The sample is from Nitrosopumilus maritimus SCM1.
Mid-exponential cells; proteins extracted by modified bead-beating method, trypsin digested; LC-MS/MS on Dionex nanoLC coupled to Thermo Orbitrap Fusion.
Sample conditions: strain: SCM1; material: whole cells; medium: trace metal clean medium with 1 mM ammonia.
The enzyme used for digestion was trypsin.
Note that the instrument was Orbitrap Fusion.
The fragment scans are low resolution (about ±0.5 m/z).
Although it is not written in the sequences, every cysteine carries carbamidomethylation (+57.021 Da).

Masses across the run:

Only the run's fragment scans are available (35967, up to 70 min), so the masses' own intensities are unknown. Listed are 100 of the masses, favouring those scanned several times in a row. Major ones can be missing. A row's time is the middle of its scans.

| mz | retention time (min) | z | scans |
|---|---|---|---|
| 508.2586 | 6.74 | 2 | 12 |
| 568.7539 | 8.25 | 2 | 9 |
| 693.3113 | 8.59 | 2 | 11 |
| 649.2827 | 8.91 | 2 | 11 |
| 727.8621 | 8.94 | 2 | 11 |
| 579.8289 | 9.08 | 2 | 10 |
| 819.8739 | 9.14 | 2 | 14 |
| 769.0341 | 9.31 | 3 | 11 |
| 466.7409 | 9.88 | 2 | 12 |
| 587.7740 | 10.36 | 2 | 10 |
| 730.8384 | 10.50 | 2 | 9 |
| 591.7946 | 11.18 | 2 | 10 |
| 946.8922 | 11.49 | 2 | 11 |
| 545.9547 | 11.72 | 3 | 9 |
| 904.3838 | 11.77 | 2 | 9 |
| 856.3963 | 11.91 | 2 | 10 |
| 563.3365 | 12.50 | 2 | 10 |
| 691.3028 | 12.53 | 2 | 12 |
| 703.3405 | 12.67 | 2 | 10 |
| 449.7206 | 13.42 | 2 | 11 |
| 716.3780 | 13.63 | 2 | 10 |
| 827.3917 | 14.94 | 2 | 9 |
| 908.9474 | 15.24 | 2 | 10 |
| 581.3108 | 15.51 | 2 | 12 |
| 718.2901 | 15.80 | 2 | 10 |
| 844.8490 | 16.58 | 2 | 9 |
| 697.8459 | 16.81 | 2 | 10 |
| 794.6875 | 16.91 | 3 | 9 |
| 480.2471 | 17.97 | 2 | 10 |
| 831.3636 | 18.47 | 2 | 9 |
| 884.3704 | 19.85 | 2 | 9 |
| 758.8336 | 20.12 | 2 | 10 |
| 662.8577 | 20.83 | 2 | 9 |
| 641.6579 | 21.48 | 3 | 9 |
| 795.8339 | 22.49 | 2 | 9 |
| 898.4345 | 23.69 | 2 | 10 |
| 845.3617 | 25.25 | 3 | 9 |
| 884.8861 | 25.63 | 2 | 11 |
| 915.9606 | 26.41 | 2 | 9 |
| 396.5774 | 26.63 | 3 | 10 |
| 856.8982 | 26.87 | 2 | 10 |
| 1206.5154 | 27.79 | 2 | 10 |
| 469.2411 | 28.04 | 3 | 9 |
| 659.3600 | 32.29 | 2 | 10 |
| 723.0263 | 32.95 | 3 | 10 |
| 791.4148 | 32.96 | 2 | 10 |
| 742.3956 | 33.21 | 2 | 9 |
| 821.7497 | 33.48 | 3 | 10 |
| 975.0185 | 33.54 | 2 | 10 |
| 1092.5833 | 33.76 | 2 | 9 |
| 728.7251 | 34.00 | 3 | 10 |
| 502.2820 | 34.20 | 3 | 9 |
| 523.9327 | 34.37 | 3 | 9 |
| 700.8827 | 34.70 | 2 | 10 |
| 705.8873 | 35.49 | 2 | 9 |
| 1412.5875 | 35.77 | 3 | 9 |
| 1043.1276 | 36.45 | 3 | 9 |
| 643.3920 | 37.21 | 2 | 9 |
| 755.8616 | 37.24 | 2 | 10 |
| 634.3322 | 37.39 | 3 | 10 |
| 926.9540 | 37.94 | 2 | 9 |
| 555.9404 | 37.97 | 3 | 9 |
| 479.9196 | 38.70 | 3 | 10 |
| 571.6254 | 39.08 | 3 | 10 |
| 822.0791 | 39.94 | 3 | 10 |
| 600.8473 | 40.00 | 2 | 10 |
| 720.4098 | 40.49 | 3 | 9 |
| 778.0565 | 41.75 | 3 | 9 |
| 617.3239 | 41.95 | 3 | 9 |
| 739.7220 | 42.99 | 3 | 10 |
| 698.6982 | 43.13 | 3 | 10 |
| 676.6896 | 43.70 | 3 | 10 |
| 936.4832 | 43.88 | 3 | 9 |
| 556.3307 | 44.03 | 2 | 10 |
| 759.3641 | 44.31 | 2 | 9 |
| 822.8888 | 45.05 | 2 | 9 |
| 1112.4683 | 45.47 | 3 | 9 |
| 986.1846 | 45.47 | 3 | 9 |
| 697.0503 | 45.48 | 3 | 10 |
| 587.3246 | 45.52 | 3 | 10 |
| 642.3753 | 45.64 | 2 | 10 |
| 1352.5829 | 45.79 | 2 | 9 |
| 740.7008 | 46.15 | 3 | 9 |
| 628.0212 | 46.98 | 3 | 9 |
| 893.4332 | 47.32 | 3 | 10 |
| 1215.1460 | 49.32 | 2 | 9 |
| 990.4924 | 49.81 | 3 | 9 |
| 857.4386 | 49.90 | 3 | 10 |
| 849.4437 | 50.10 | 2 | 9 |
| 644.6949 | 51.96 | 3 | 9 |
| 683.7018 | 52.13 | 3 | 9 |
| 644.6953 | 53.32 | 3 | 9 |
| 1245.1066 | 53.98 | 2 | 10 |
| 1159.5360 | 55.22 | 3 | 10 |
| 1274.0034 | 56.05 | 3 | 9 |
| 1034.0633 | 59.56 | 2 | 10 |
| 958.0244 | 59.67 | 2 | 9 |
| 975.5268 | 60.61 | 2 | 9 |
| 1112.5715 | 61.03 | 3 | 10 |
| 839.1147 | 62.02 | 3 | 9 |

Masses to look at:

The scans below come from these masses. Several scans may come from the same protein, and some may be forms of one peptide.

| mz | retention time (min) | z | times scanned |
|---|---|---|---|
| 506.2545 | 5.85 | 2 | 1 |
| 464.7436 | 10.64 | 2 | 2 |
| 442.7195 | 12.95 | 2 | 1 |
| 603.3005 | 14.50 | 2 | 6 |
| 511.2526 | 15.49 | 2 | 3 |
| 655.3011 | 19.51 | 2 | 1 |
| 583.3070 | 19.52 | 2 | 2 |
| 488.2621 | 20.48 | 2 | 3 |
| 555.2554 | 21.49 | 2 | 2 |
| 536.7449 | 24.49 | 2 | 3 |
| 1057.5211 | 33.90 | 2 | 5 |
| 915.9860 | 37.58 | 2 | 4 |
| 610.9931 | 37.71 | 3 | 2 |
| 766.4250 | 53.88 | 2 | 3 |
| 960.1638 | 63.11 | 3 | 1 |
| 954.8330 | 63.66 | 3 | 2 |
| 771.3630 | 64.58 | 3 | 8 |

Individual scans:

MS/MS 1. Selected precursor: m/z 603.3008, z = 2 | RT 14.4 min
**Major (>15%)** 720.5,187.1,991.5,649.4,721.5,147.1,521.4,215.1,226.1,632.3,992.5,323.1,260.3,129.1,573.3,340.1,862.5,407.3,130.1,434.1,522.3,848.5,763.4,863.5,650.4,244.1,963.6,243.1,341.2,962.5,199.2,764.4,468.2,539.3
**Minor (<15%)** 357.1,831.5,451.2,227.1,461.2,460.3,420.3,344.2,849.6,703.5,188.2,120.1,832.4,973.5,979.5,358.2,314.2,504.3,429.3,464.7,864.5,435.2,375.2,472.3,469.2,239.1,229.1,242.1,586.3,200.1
Possible peptides:
- ENNQAQNFLK, probability 99%
Protein: NAD-dependent epimerase/dehydratase (Nmar_0977, A9A3E1)
Marked peaks: 720.5 [y6], 649.4 [y5], 721.5 [y6 isotope], 147.1 [y1], 521.4 [y4], 226.1 [b2-H2O], 632.3 [y5-NH3], 260.3 [y2], 340.1 [b3-H2O], 407.3 [y3], 848.5 [y7], 650.4 [y5 isotope], 244.1 [b2], 962.5 [y8], 468.2 [b4-H2O], 539.3 [b5-H2O], 831.5 [y7-NH3], 849.6 [y7 isotope], 120.1 [immonium F], 504.3 [y4-NH3]

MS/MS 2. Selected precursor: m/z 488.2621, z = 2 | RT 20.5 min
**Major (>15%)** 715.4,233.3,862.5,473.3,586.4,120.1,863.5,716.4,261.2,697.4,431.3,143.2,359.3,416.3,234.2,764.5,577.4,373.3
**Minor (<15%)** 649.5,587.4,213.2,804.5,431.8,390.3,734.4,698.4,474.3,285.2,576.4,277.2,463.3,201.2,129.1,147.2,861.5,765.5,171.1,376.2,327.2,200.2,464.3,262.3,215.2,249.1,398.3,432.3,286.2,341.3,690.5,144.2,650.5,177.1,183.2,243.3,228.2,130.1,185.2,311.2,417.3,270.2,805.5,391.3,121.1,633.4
Possible peptides:
- IFEIGGPDK, probability 99%
Protein: NAD-dependent epimerase/dehydratase (Nmar_0977, A9A3E1)
Marked peaks: 715.4 [y7], 233.3 [a2], 862.5 [y8], 473.3 [y5], 586.4 [y6], 120.1 [immonium F], 863.5 [y8 isotope], 716.4 [y7 isotope], 261.2 [b2], 697.4 [y7-H2O], 359.3 [y3], 416.3 [y4], 587.4 [y6 isotope], 431.8 [y8^2], 390.3 [b3], 474.3 [y5 isotope], 129.1 [y1-H2O], 147.2 [y1], 398.3 [y4-H2O], 341.3 [y3-H2O], 243.3 [b2-H2O], 417.3 [y4 isotope], 391.3 [b3 isotope]

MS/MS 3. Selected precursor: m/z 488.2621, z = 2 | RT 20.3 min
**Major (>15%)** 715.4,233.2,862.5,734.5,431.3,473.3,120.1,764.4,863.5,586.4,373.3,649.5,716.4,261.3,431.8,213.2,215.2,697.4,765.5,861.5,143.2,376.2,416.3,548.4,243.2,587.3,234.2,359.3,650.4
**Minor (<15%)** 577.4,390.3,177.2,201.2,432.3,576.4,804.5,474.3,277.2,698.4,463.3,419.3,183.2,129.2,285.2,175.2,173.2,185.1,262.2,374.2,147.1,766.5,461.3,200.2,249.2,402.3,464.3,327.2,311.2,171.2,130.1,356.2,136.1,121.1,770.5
The same precursor as scan 2 and at about the same time. Recurring here: scan 2's y1, y3, y4, y5, y6, y7, y8 and y8^2.
Possible peptides:
- IFEIGGPDK, probability 99%
Protein: NAD-dependent epimerase/dehydratase (Nmar_0977, A9A3E1)
Marked peaks: 715.4 [y7], 233.2 [a2], 862.5 [y8], 473.3 [y5], 120.1 [immonium F], 863.5 [y8 isotope], 586.4 [y6], 716.4 [y7 isotope], 261.3 [b2], 431.8 [y8^2], 416.3 [y4], 243.2 [b2-H2O], 587.3 [y6 isotope], 359.3 [y3], 390.3 [b3], 474.3 [y5 isotope], 129.2 [y1-H2O], 262.2 [y2], 147.1 [y1]

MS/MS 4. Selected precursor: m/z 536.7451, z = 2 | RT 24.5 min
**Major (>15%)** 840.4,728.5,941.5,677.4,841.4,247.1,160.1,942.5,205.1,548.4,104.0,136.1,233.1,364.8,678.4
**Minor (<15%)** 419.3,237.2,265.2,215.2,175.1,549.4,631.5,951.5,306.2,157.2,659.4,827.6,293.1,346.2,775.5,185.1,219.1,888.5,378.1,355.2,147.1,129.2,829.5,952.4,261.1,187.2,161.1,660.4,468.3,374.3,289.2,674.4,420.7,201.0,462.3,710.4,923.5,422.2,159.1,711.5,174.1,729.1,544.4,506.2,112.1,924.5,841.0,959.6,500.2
Possible peptides:
- MTYEELMR, probability 99%
Protein: NAD-dependent epimerase/dehydratase (Nmar_0977, A9A3E1)
Marked peaks: 840.4 [y6], 941.5 [y7], 677.4 [y5], 205.1 [a2], 548.4 [y4], 136.1 [immonium Y], 233.1 [b2], 678.4 [y5 isotope], 419.3 [y3], 215.2 [b2-H2O], 175.1 [y1], 549.4 [y4 isotope], 306.2 [y2], 157.2 [y1-H2O], 659.4 [y5-H2O], 378.1 [b3-H2O], 289.2 [y2-NH3], 420.7 [y6^2], 923.5 [y7-H2O]

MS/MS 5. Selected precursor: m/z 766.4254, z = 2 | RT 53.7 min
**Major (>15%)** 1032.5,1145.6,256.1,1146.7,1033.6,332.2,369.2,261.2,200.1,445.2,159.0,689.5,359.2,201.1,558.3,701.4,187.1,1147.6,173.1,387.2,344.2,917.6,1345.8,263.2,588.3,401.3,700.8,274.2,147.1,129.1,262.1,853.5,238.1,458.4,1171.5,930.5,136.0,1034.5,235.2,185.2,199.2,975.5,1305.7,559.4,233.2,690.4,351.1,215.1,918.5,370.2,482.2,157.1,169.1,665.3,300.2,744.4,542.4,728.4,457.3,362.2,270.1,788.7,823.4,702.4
Possible peptides:
- VSSIIDEVMLLANK, probability 99%
Protein: Protein pelota homolog (pelA, A9A148)
Marked peaks: 1032.5 [y9], 1145.6 [y10], 256.1 [b3-H2O], 1146.7 [y10 isotope], 1033.6 [y9 isotope], 332.2 [y3], 369.2 [b4-H2O], 261.2 [y2], 445.2 [y4], 159.0 [a2], 689.5 [y6], 359.2 [a4], 558.3 [y5], 187.1 [b2], 387.2 [b4], 917.6 [y8], 1345.8 [y12], 274.2 [b3], 147.1 [y1], 129.1 [y1-H2O], 690.4 [y6 isotope], 918.5 [y8 isotope], 482.2 [b5-H2O], 169.1 [b2-H2O], 744.4 [b7]

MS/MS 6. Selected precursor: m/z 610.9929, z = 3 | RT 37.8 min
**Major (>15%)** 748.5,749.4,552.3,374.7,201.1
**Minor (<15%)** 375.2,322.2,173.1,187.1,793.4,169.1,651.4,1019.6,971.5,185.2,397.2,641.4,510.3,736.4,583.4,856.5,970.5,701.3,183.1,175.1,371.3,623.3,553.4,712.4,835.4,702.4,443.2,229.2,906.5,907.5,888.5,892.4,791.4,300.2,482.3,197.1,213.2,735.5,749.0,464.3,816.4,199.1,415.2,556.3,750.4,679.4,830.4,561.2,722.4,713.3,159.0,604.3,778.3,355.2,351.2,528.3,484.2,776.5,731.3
Possible peptides:
- EVGEILASGNIPVTEFR, probability 99%
Protein: NAD-dependent epimerase/dehydratase (Nmar_0977, A9A3E1)
Marked peaks: 748.5 [y6], 552.3 [y4], 374.7 [y6^2], 201.1 [a2], 322.2 [y2], 793.4 [y15-NH3^2 or y15-H2O^2], 651.4 [y5], 397.2 [b4-H2O], 641.4 [b6], 510.3 [b5-H2O], 856.5 [b9], 970.5 [b10], 175.1 [y1], 623.3 [b6-H2O], 553.4 [y4 isotope], 712.4 [b7], 229.2 [b2], 415.2 [b4], 528.3 [b5]

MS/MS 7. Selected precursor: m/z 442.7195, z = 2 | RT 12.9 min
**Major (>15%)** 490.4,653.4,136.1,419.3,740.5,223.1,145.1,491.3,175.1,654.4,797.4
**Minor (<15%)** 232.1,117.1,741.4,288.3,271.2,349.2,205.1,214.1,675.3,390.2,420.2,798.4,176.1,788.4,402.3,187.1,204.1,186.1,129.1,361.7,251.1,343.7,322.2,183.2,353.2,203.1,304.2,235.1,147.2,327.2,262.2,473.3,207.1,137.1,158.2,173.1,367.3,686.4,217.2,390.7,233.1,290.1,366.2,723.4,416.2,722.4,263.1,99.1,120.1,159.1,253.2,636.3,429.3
Possible peptides:
- SGSYAMLR, probability 99%
Protein: NAD-dependent epimerase/dehydratase (Nmar_0977, A9A3E1)
Marked peaks: 490.4 [y4], 653.4 [y5], 136.1 [immonium Y], 419.3 [y3], 740.5 [y6], 145.1 [b2], 491.3 [y4 isotope], 175.1 [y1], 654.4 [y5 isotope], 797.4 [y7], 232.1 [b3], 117.1 [a2], 741.4 [y6 isotope], 288.3 [y2], 271.2 [y2-NH3], 214.1 [b3-H2O], 420.2 [y3 isotope], 798.4 [y7 isotope], 402.3 [y3-NH3], 204.1 [a3], 473.3 [y4-NH3], 158.2 [y1-NH3], 723.4 [y6-NH3], 722.4 [y6-H2O], 636.3 [y5-NH3]

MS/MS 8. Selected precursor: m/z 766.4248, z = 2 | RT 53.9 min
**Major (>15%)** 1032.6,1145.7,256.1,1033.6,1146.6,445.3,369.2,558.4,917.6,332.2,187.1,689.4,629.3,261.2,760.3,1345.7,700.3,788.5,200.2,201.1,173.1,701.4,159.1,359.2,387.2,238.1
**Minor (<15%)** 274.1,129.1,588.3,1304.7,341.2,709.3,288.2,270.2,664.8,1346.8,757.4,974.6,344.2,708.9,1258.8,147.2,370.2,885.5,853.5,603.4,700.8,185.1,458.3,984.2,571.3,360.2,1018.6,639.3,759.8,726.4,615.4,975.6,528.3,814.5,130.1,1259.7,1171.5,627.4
The same precursor as scan 5 and at about the same time. Shared peaks include that scan's y3, y4, y5, y6, y8, y9, y10 and y12.
Possible peptides:
- VSSIIDEVMLLANK, probability 99%
Protein: Protein pelota homolog (pelA, A9A148)
Marked peaks: 1032.6 [y9], 1145.7 [y10], 256.1 [b3-H2O], 1033.6 [y9 isotope], 1146.6 [y10 isotope], 445.3 [y4], 369.2 [b4-H2O], 558.4 [y5], 917.6 [y8], 332.2 [y3], 187.1 [b2], 689.4 [y6], 261.2 [y2], 1345.7 [y12], 788.5 [y7], 159.1 [a2], 359.2 [a4], 387.2 [b4], 274.1 [b3], 129.1 [y1-H2O], 1346.8 [y12 isotope], 757.4 [precursor-H2O^2], 974.6 [b9], 1258.8 [y11], 147.2 [y1], 370.2 [b4-H2O isotope], 726.4 [b7-H2O], 615.4 [b6], 1259.7 [y11 isotope]

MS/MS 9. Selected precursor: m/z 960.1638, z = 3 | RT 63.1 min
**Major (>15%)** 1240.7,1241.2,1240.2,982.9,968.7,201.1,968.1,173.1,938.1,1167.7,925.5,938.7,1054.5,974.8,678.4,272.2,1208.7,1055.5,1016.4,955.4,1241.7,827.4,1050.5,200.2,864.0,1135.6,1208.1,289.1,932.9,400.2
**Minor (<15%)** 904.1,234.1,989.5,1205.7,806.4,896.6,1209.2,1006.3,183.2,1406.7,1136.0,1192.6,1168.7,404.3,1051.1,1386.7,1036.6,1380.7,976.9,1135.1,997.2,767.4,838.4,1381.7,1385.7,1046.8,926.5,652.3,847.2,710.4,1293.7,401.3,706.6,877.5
Possible peptides:
- SLAQPIAVDDVISYLAESLSKPETM(+15.99)GK, probability 90%
Protein: NAD-dependent epimerase/dehydratase (Nmar_0977, A9A3E1)
Marked peaks: 1240.2 [y23^2], 201.1 [b2], 173.1 [a2], 678.4 [y6], 272.2 [b3], 827.4 [y23^3], 1050.5 [y19^2], 400.2 [b4], 989.5 [y9-NH3], 806.4 [y7], 183.2 [b2-H2O], 1406.7 [y13], 1135.1 [y21^2], 1293.7 [y12], 877.5 [b9-H2O]

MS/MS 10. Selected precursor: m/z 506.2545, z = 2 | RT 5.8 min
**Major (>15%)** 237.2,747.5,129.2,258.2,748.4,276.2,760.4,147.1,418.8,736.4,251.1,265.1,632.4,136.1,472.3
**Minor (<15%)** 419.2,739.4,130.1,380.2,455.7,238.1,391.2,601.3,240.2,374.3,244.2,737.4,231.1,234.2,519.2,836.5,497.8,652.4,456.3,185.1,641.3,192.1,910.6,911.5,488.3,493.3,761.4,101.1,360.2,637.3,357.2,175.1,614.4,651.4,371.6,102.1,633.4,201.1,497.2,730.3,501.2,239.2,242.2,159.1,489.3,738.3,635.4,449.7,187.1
Possible peptides:
- TYDLKDEK, probability 99%
Protein: Uncharacterized protein (Nmar_0502, A9A1Y5)
Marked peaks: 237.2 [a2], 747.5 [y6], 129.2 [y1-H2O], 258.2 [y2-H2O], 748.4 [y6 isotope], 276.2 [y2], 147.1 [y1], 736.4 [b6], 265.1 [b2], 632.4 [y5], 136.1 [immonium Y], 380.2 [b3], 455.7 [y7^2], 391.2 [y3], 374.3 [y6^2 or y3-NH3], 737.4 [b6 isotope], 519.2 [y4], 910.6 [y7], 493.3 [b4], 614.4 [y5-H2O], 633.4 [y5 isotope], 730.3 [y6-NH3], 501.2 [y4-H2O]

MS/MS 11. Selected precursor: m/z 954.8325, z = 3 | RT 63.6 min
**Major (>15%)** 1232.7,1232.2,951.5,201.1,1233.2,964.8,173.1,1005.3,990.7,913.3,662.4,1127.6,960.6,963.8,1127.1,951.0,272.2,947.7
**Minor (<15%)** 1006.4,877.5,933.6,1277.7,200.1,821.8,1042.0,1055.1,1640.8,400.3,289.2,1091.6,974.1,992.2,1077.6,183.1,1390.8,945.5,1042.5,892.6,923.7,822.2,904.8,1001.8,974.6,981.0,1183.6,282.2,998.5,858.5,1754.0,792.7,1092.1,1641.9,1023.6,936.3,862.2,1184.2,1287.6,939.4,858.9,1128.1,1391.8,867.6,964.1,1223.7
Relative to scan 9, this peptide measures about 15.99 Da lighter. The peaks in common include that scan's b2, b3 and b4. Moved by the same mass, divided by the ion's charge: that scan's y6 to 662.4, y12 to 1277.7, y13 to 1390.8, y21^2 to 1127.1, y23^2 to 1232.2.
Possible peptides:
- SLAQPIAVDDVISYLAESLSKPETMGK, probability 99%
Protein: NAD-dependent epimerase/dehydratase (Nmar_0977, A9A3E1)
Marked peaks: 1232.2 [y23^2], 201.1 [b2], 173.1 [a2], 990.7 [y9], 662.4 [y6], 1127.1 [y21^2], 272.2 [b3], 1277.7 [y12], 821.8 [y23^3], 1042.0 [y19^2], 1640.8 [y15], 400.3 [b4], 1091.6 [y20^2 or b11-H2O], 1077.6 [y10], 183.1 [b2-H2O], 1390.8 [y13], 1183.6 [y22^2], 1754.0 [y16], 1641.9 [y15 isotope], 1391.8 [y13 isotope], 867.6 [a9]

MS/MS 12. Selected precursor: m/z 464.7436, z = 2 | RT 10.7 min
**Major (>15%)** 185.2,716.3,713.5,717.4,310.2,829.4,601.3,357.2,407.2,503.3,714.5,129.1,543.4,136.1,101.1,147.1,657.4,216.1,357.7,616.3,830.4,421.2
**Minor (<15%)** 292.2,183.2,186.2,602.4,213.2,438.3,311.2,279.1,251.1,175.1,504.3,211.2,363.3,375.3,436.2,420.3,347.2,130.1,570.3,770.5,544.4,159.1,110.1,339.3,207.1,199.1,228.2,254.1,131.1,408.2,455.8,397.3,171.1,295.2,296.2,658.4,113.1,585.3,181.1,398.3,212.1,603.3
Possible peptides:
- VIDYQYK, probability 99%
Protein: NAD-dependent epimerase/dehydratase (Nmar_0977, A9A3E1)
Marked peaks: 185.2 [a2], 716.3 [y5], 717.4 [y5 isotope], 310.2 [y2], 829.4 [y6], 601.3 [y4], 129.1 [y1-H2O], 136.1 [immonium Y], 147.1 [y1], 830.4 [y6 isotope], 421.2 [y3-NH3], 292.2 [y2-H2O], 602.4 [y4 isotope], 213.2 [b2], 438.3 [y3], 420.3 [y3-H2O], 455.8 [precursor-H2O^2]

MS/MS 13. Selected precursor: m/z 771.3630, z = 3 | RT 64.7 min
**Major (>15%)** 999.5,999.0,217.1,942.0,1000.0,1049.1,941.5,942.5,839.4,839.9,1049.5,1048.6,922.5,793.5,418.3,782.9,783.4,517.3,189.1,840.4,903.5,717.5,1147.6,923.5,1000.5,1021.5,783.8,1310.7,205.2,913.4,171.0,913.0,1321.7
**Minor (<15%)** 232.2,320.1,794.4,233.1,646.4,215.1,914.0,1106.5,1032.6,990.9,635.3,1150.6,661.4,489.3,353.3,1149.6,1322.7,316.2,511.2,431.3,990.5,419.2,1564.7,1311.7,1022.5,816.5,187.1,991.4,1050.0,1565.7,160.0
Possible peptides:
- TDVDGFINEGDKVEFEVGEGR, probability 99%
Protein: Cold-shock DNA-binding domain protein (Nmar_0527, A9A210)
Marked peaks: 999.0 [y18^2], 217.1 [b2], 941.5 [y17^2], 839.4 [y15^2], 1048.6 [y19^2 or b10], 922.5 [y8], 793.5 [y7], 418.3 [y4], 782.9 [y14^2], 517.3 [y5], 189.1 [a2], 923.5 [y8 isotope], 1021.5 [y9], 913.4 [y16^2], 1321.7 [y12], 232.2 [y2], 794.4 [y7 isotope], 646.4 [y6], 215.1 [y2-NH3], 1106.5 [y20^2], 635.3 [b6], 661.4 [y12^2], 1149.6 [y10], 1322.7 [y12 isotope], 316.2 [b3], 511.2 [y9^2], 431.3 [b4], 419.2 [y4 isotope], 1564.7 [y14], 1022.5 [y9 isotope], 1565.7 [y14 isotope]

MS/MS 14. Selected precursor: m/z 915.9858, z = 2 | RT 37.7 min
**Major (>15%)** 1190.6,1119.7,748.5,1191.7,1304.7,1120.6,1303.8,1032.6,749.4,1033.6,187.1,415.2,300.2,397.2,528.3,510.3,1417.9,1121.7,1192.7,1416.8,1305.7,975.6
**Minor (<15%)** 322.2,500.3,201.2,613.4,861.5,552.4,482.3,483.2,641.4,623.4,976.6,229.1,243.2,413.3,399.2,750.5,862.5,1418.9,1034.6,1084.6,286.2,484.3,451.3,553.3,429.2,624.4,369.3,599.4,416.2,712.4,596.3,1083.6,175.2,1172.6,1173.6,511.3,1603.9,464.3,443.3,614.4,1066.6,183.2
Same neutral mass as scan 6, at another charge and at about the same time. Shared peaks include that scan's b4, b5, b6, b7, y1, y2, y4 and y6.
Possible peptides:
- EVGEILASGNIPVTEFR, probability 99%
Protein: NAD-dependent epimerase/dehydratase (Nmar_0977, A9A3E1)
Marked peaks: 1190.6 [y11], 1119.7 [y10], 748.5 [y6], 1191.7 [y11 isotope], 1120.6 [y10 isotope], 1303.8 [y12], 1032.6 [y9], 749.4 [y6 isotope], 1033.6 [y9 isotope], 415.2 [b4], 397.2 [b4-H2O], 528.3 [b5], 510.3 [b5-H2O], 1417.9 [y13 isotope], 1416.8 [y13], 975.6 [y8], 322.2 [y2], 500.3 [a5], 201.2 [a2], 613.4 [a6], 861.5 [y7], 552.4 [y4], 641.4 [b6], 623.4 [b6-H2O], 976.6 [y8 isotope], 229.1 [b2], 862.5 [y7 isotope], 286.2 [b3], 451.3 [y3], 416.2 [b4 isotope], 712.4 [b7], 596.3 [y11^2], 1083.6 [b11], 175.2 [y1], 1172.6 [y11-H2O], 1066.6 [b11-NH3]

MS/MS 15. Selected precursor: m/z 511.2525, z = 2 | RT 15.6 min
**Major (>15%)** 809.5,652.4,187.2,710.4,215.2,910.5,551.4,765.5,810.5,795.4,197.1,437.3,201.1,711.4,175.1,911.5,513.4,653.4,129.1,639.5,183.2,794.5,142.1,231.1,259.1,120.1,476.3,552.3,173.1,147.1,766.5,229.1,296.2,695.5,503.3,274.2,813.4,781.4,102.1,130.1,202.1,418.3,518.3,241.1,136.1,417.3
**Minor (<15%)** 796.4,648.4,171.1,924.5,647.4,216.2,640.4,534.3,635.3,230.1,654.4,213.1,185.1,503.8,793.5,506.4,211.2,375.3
Possible peptides:
- VEFEVGEGR, probability 90%
Protein: Cold-shock DNA-binding domain protein (Nmar_0527, A9A210)
Marked peaks: 201.1 [a2], 175.1 [y1], 259.1 [y5^2], 120.1 [immonium F], 229.1 [b2], 418.3 [y4], 793.5 [y7], 211.2 [b2-H2O]

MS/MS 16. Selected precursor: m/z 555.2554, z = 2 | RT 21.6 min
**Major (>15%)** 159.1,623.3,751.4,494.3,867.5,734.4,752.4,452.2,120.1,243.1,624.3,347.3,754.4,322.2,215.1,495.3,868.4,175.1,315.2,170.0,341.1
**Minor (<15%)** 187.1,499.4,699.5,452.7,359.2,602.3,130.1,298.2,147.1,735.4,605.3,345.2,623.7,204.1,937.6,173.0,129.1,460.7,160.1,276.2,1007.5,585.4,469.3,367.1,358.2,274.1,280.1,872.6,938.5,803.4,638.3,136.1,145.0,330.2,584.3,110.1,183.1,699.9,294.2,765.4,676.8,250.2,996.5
Possible peptides:
- GDWQEFATR, probability 99%
Protein: NAD-dependent epimerase/dehydratase (Nmar_0977, A9A3E1)
Marked peaks: 159.1 [immonium W], 623.3 [y5], 751.4 [y6], 494.3 [y4], 734.4 [y6-NH3], 752.4 [y6 isotope], 120.1 [immonium F], 347.3 [y3], 495.3 [y4 isotope], 175.1 [y1], 341.1 [b3-H2O], 359.2 [b3], 735.4 [y6-NH3 isotope], 605.3 [y5-H2O], 937.6 [y7], 173.0 [b2], 276.2 [y2], 469.3 [y7^2 or b4-H2O], 938.5 [y7 isotope], 145.0 [a2], 330.2 [y3-NH3]

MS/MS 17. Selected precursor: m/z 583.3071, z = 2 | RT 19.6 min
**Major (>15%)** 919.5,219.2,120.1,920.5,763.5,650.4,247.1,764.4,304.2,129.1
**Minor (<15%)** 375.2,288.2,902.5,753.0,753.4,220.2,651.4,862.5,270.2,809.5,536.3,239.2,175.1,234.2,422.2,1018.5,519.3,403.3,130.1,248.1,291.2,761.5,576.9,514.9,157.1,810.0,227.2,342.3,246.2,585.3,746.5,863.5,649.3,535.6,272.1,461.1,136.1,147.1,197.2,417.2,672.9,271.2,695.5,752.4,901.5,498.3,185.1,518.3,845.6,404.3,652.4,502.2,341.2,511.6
Possible peptides:
- FVGVINNMGSK, probability 99%
Protein: Roadblock/LAMTOR2 domain-containing protein (Nmar_1282, A9A1J9)
Marked peaks: 919.5 [y9], 219.2 [a2], 920.5 [y9 isotope], 763.5 [y7], 650.4 [y6], 247.1 [b2], 764.4 [y7 isotope], 304.2 [b3], 129.1 [y1-H2O], 375.2 [a4], 902.5 [y9-NH3], 651.4 [y6 isotope], 862.5 [y8], 536.3 [y5], 234.2 [y2], 422.2 [y4], 1018.5 [y10], 519.3 [y5-NH3], 403.3 [b4], 291.2 [y3], 746.5 [y7-NH3], 863.5 [y8 isotope], 147.1 [y1], 901.5 [y9-H2O], 498.3 [b5-H2O], 518.3 [y5-H2O]

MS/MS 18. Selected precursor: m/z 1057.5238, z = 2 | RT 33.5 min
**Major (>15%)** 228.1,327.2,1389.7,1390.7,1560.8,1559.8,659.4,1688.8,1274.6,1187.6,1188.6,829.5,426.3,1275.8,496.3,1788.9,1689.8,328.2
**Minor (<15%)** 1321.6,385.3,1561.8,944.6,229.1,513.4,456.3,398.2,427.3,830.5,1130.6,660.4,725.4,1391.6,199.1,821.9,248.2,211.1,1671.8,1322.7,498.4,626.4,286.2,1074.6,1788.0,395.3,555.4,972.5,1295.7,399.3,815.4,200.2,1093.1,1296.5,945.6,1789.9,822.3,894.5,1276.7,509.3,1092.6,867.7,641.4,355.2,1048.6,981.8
Possible peptides:
- VQVVEGIDSGGEDGIYTFTK, probability 99%
Protein: Protein pelota homolog (pelA, A9A148)
Marked peaks: 228.1 [b2], 327.2 [b3], 1389.7 [y13], 1390.7 [y13 isotope], 1560.8 [y15 isotope], 1559.8 [y15], 659.4 [y5], 1688.8 [y16], 1274.6 [y12], 1187.6 [y11], 829.5 [y7], 426.3 [b4], 1275.8 [y12 isotope], 496.3 [y4], 1689.8 [y16 isotope], 944.6 [y8], 830.5 [y7 isotope], 1130.6 [y10], 660.4 [y5 isotope], 725.4 [b7], 248.2 [y2], 211.1 [b2-NH3], 1671.8 [y16-NH3], 1788.0 [y17], 395.3 [y3], 555.4 [b5], 945.6 [y8 isotope], 822.3 [b8-H2O], 894.5 [y17^2], 641.4 [y5-H2O], 1048.6 [precursor-H2O^2]

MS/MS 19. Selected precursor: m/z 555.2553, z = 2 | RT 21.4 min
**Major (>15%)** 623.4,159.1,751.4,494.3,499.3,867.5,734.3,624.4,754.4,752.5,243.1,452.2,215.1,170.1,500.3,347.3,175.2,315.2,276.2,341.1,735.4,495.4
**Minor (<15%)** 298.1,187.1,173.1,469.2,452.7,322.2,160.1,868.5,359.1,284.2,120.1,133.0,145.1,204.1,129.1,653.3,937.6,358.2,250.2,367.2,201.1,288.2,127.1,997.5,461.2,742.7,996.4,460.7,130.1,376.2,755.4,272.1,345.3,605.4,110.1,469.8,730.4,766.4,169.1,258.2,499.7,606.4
Same precursor as scan 16 and at about the same time. Shared peaks include scan 16's b3, y1, y2, y3, y4, y5, y6 and y7.
Possible peptides:
- GDWQEFATR, probability 99%
Protein: NAD-dependent epimerase/dehydratase (Nmar_0977, A9A3E1)
Marked peaks: 623.4 [y5], 159.1 [immonium W], 751.4 [y6], 494.3 [y4], 624.4 [y5 isotope], 752.5 [y6 isotope], 347.3 [y3], 175.2 [y1], 276.2 [y2], 341.1 [b3-H2O], 495.4 [y4 isotope], 173.1 [b2], 469.2 [b4-H2O], 359.1 [b3], 120.1 [immonium F], 145.1 [a2], 937.6 [y7], 376.2 [y6^2], 605.4 [y5-H2O], 258.2 [y2-H2O]

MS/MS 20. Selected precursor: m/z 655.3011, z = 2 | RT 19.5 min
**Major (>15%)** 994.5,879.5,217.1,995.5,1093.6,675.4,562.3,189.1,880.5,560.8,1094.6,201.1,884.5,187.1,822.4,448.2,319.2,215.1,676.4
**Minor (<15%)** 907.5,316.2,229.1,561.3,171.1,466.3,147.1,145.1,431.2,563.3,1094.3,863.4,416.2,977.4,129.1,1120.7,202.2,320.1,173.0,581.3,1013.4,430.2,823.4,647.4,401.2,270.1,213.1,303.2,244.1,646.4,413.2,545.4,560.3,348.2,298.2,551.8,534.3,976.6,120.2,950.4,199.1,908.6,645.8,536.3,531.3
Compared with scan 13, this peptide measures about 1002.48 Da lighter. The peaks in common include that scan's b2, b3 and b4. Shifted by that mass: that scan's y10 to 147.1 (y1 here), y12 to 319.2 (y3 here), y14 to 562.3 (y5 here).
Possible peptides:
- TDVDGFINEGDK, probability 99%
Protein: Cold-shock DNA-binding domain protein (Nmar_0527, A9A210)
Marked peaks: 994.5 [y9], 879.5 [y8], 217.1 [b2], 995.5 [y9 isotope], 1093.6 [y10], 675.4 [y6], 562.3 [y5], 189.1 [a2], 880.5 [y8 isotope], 822.4 [y7], 448.2 [y4], 319.2 [y3], 676.4 [y6 isotope], 316.2 [b3], 147.1 [y1], 431.2 [b4], 563.3 [y5 isotope], 977.4 [y9-NH3], 129.1 [y1-H2O], 430.2 [y4-H2O], 823.4 [y7 isotope], 244.1 [y2-H2O], 646.4 [precursor-H2O^2], 413.2 [b4-H2O], 545.4 [y5-NH3], 298.2 [b3-H2O], 976.6 [y9-H2O], 120.2 [immonium F], 199.1 [b2-H2O]

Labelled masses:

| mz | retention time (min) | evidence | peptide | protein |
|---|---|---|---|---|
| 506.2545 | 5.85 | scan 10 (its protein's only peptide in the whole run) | TYDLKDEK | Uncharacterized protein (A9A1Y5) (rests on one peptide) |
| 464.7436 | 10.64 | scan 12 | VIDYQYK | NAD-dependent epimerase/dehydratase (A9A3E1) |
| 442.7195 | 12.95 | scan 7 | SGSYAMLR | NAD-dependent epimerase/dehydratase (A9A3E1) |
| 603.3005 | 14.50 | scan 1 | ENNQAQNFLK | NAD-dependent epimerase/dehydratase (A9A3E1) |
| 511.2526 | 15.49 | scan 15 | VEFEVGEGR | Cold-shock DNA-binding domain protein (A9A210) |
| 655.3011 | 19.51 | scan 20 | TDVDGFINEGDK | Cold-shock DNA-binding domain protein (A9A210) |
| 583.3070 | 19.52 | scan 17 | FVGVINNMGSK | Roadblock/LAMTOR2 domain-containing protein (A9A1J9) |
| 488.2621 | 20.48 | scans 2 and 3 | IFEIGGPDK | NAD-dependent epimerase/dehydratase (A9A3E1) |
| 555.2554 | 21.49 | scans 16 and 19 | GDWQEFATR | NAD-dependent epimerase/dehydratase (A9A3E1) |
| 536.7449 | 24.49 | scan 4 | MTYEELMR | NAD-dependent epimerase/dehydratase (A9A3E1) |
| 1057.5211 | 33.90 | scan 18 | VQVVEGIDSGGEDGIYTFTK | pelA |
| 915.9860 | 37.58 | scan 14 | EVGEILASGNIPVTEFR | NAD-dependent epimerase/dehydratase (A9A3E1) |
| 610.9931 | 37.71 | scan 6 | EVGEILASGNIPVTEFR | NAD-dependent epimerase/dehydratase (A9A3E1) |
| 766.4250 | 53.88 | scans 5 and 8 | VSSIIDEVMLLANK | pelA |
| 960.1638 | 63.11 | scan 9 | SLAQPIAVDDVISYLAESLSKPETM(+15.99)GK | NAD-dependent epimerase/dehydratase (A9A3E1) |
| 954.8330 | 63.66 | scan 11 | SLAQPIAVDDVISYLAESLSKPETMGK | NAD-dependent epimerase/dehydratase (A9A3E1) |
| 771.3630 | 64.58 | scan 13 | TDVDGFINEGDKVEFEVGEGR | Cold-shock DNA-binding domain protein (A9A210) |

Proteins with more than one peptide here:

- Scans 1, 2, 3, 4, 6, 7, 9, 11, 12, 14, 16 and 19: 8 peptides of NAD-dependent epimerase/dehydratase (Nmar_0977, A9A3E1). These scans cover residues 91-109, 141-157, 166-173, 190-233 and 449-455 of its 459 residues.
- Scans 5, 8 and 18: 2 peptides of Protein pelota homolog (pelA, A9A148). These scans cover residues 220-239 and 255-268 of its 349 residues.
- Scans 13, 15 and 20: 3 peptides of Cold-shock DNA-binding domain protein (Nmar_0527, A9A210). These scans cover residues 31-51 of its 63 residues.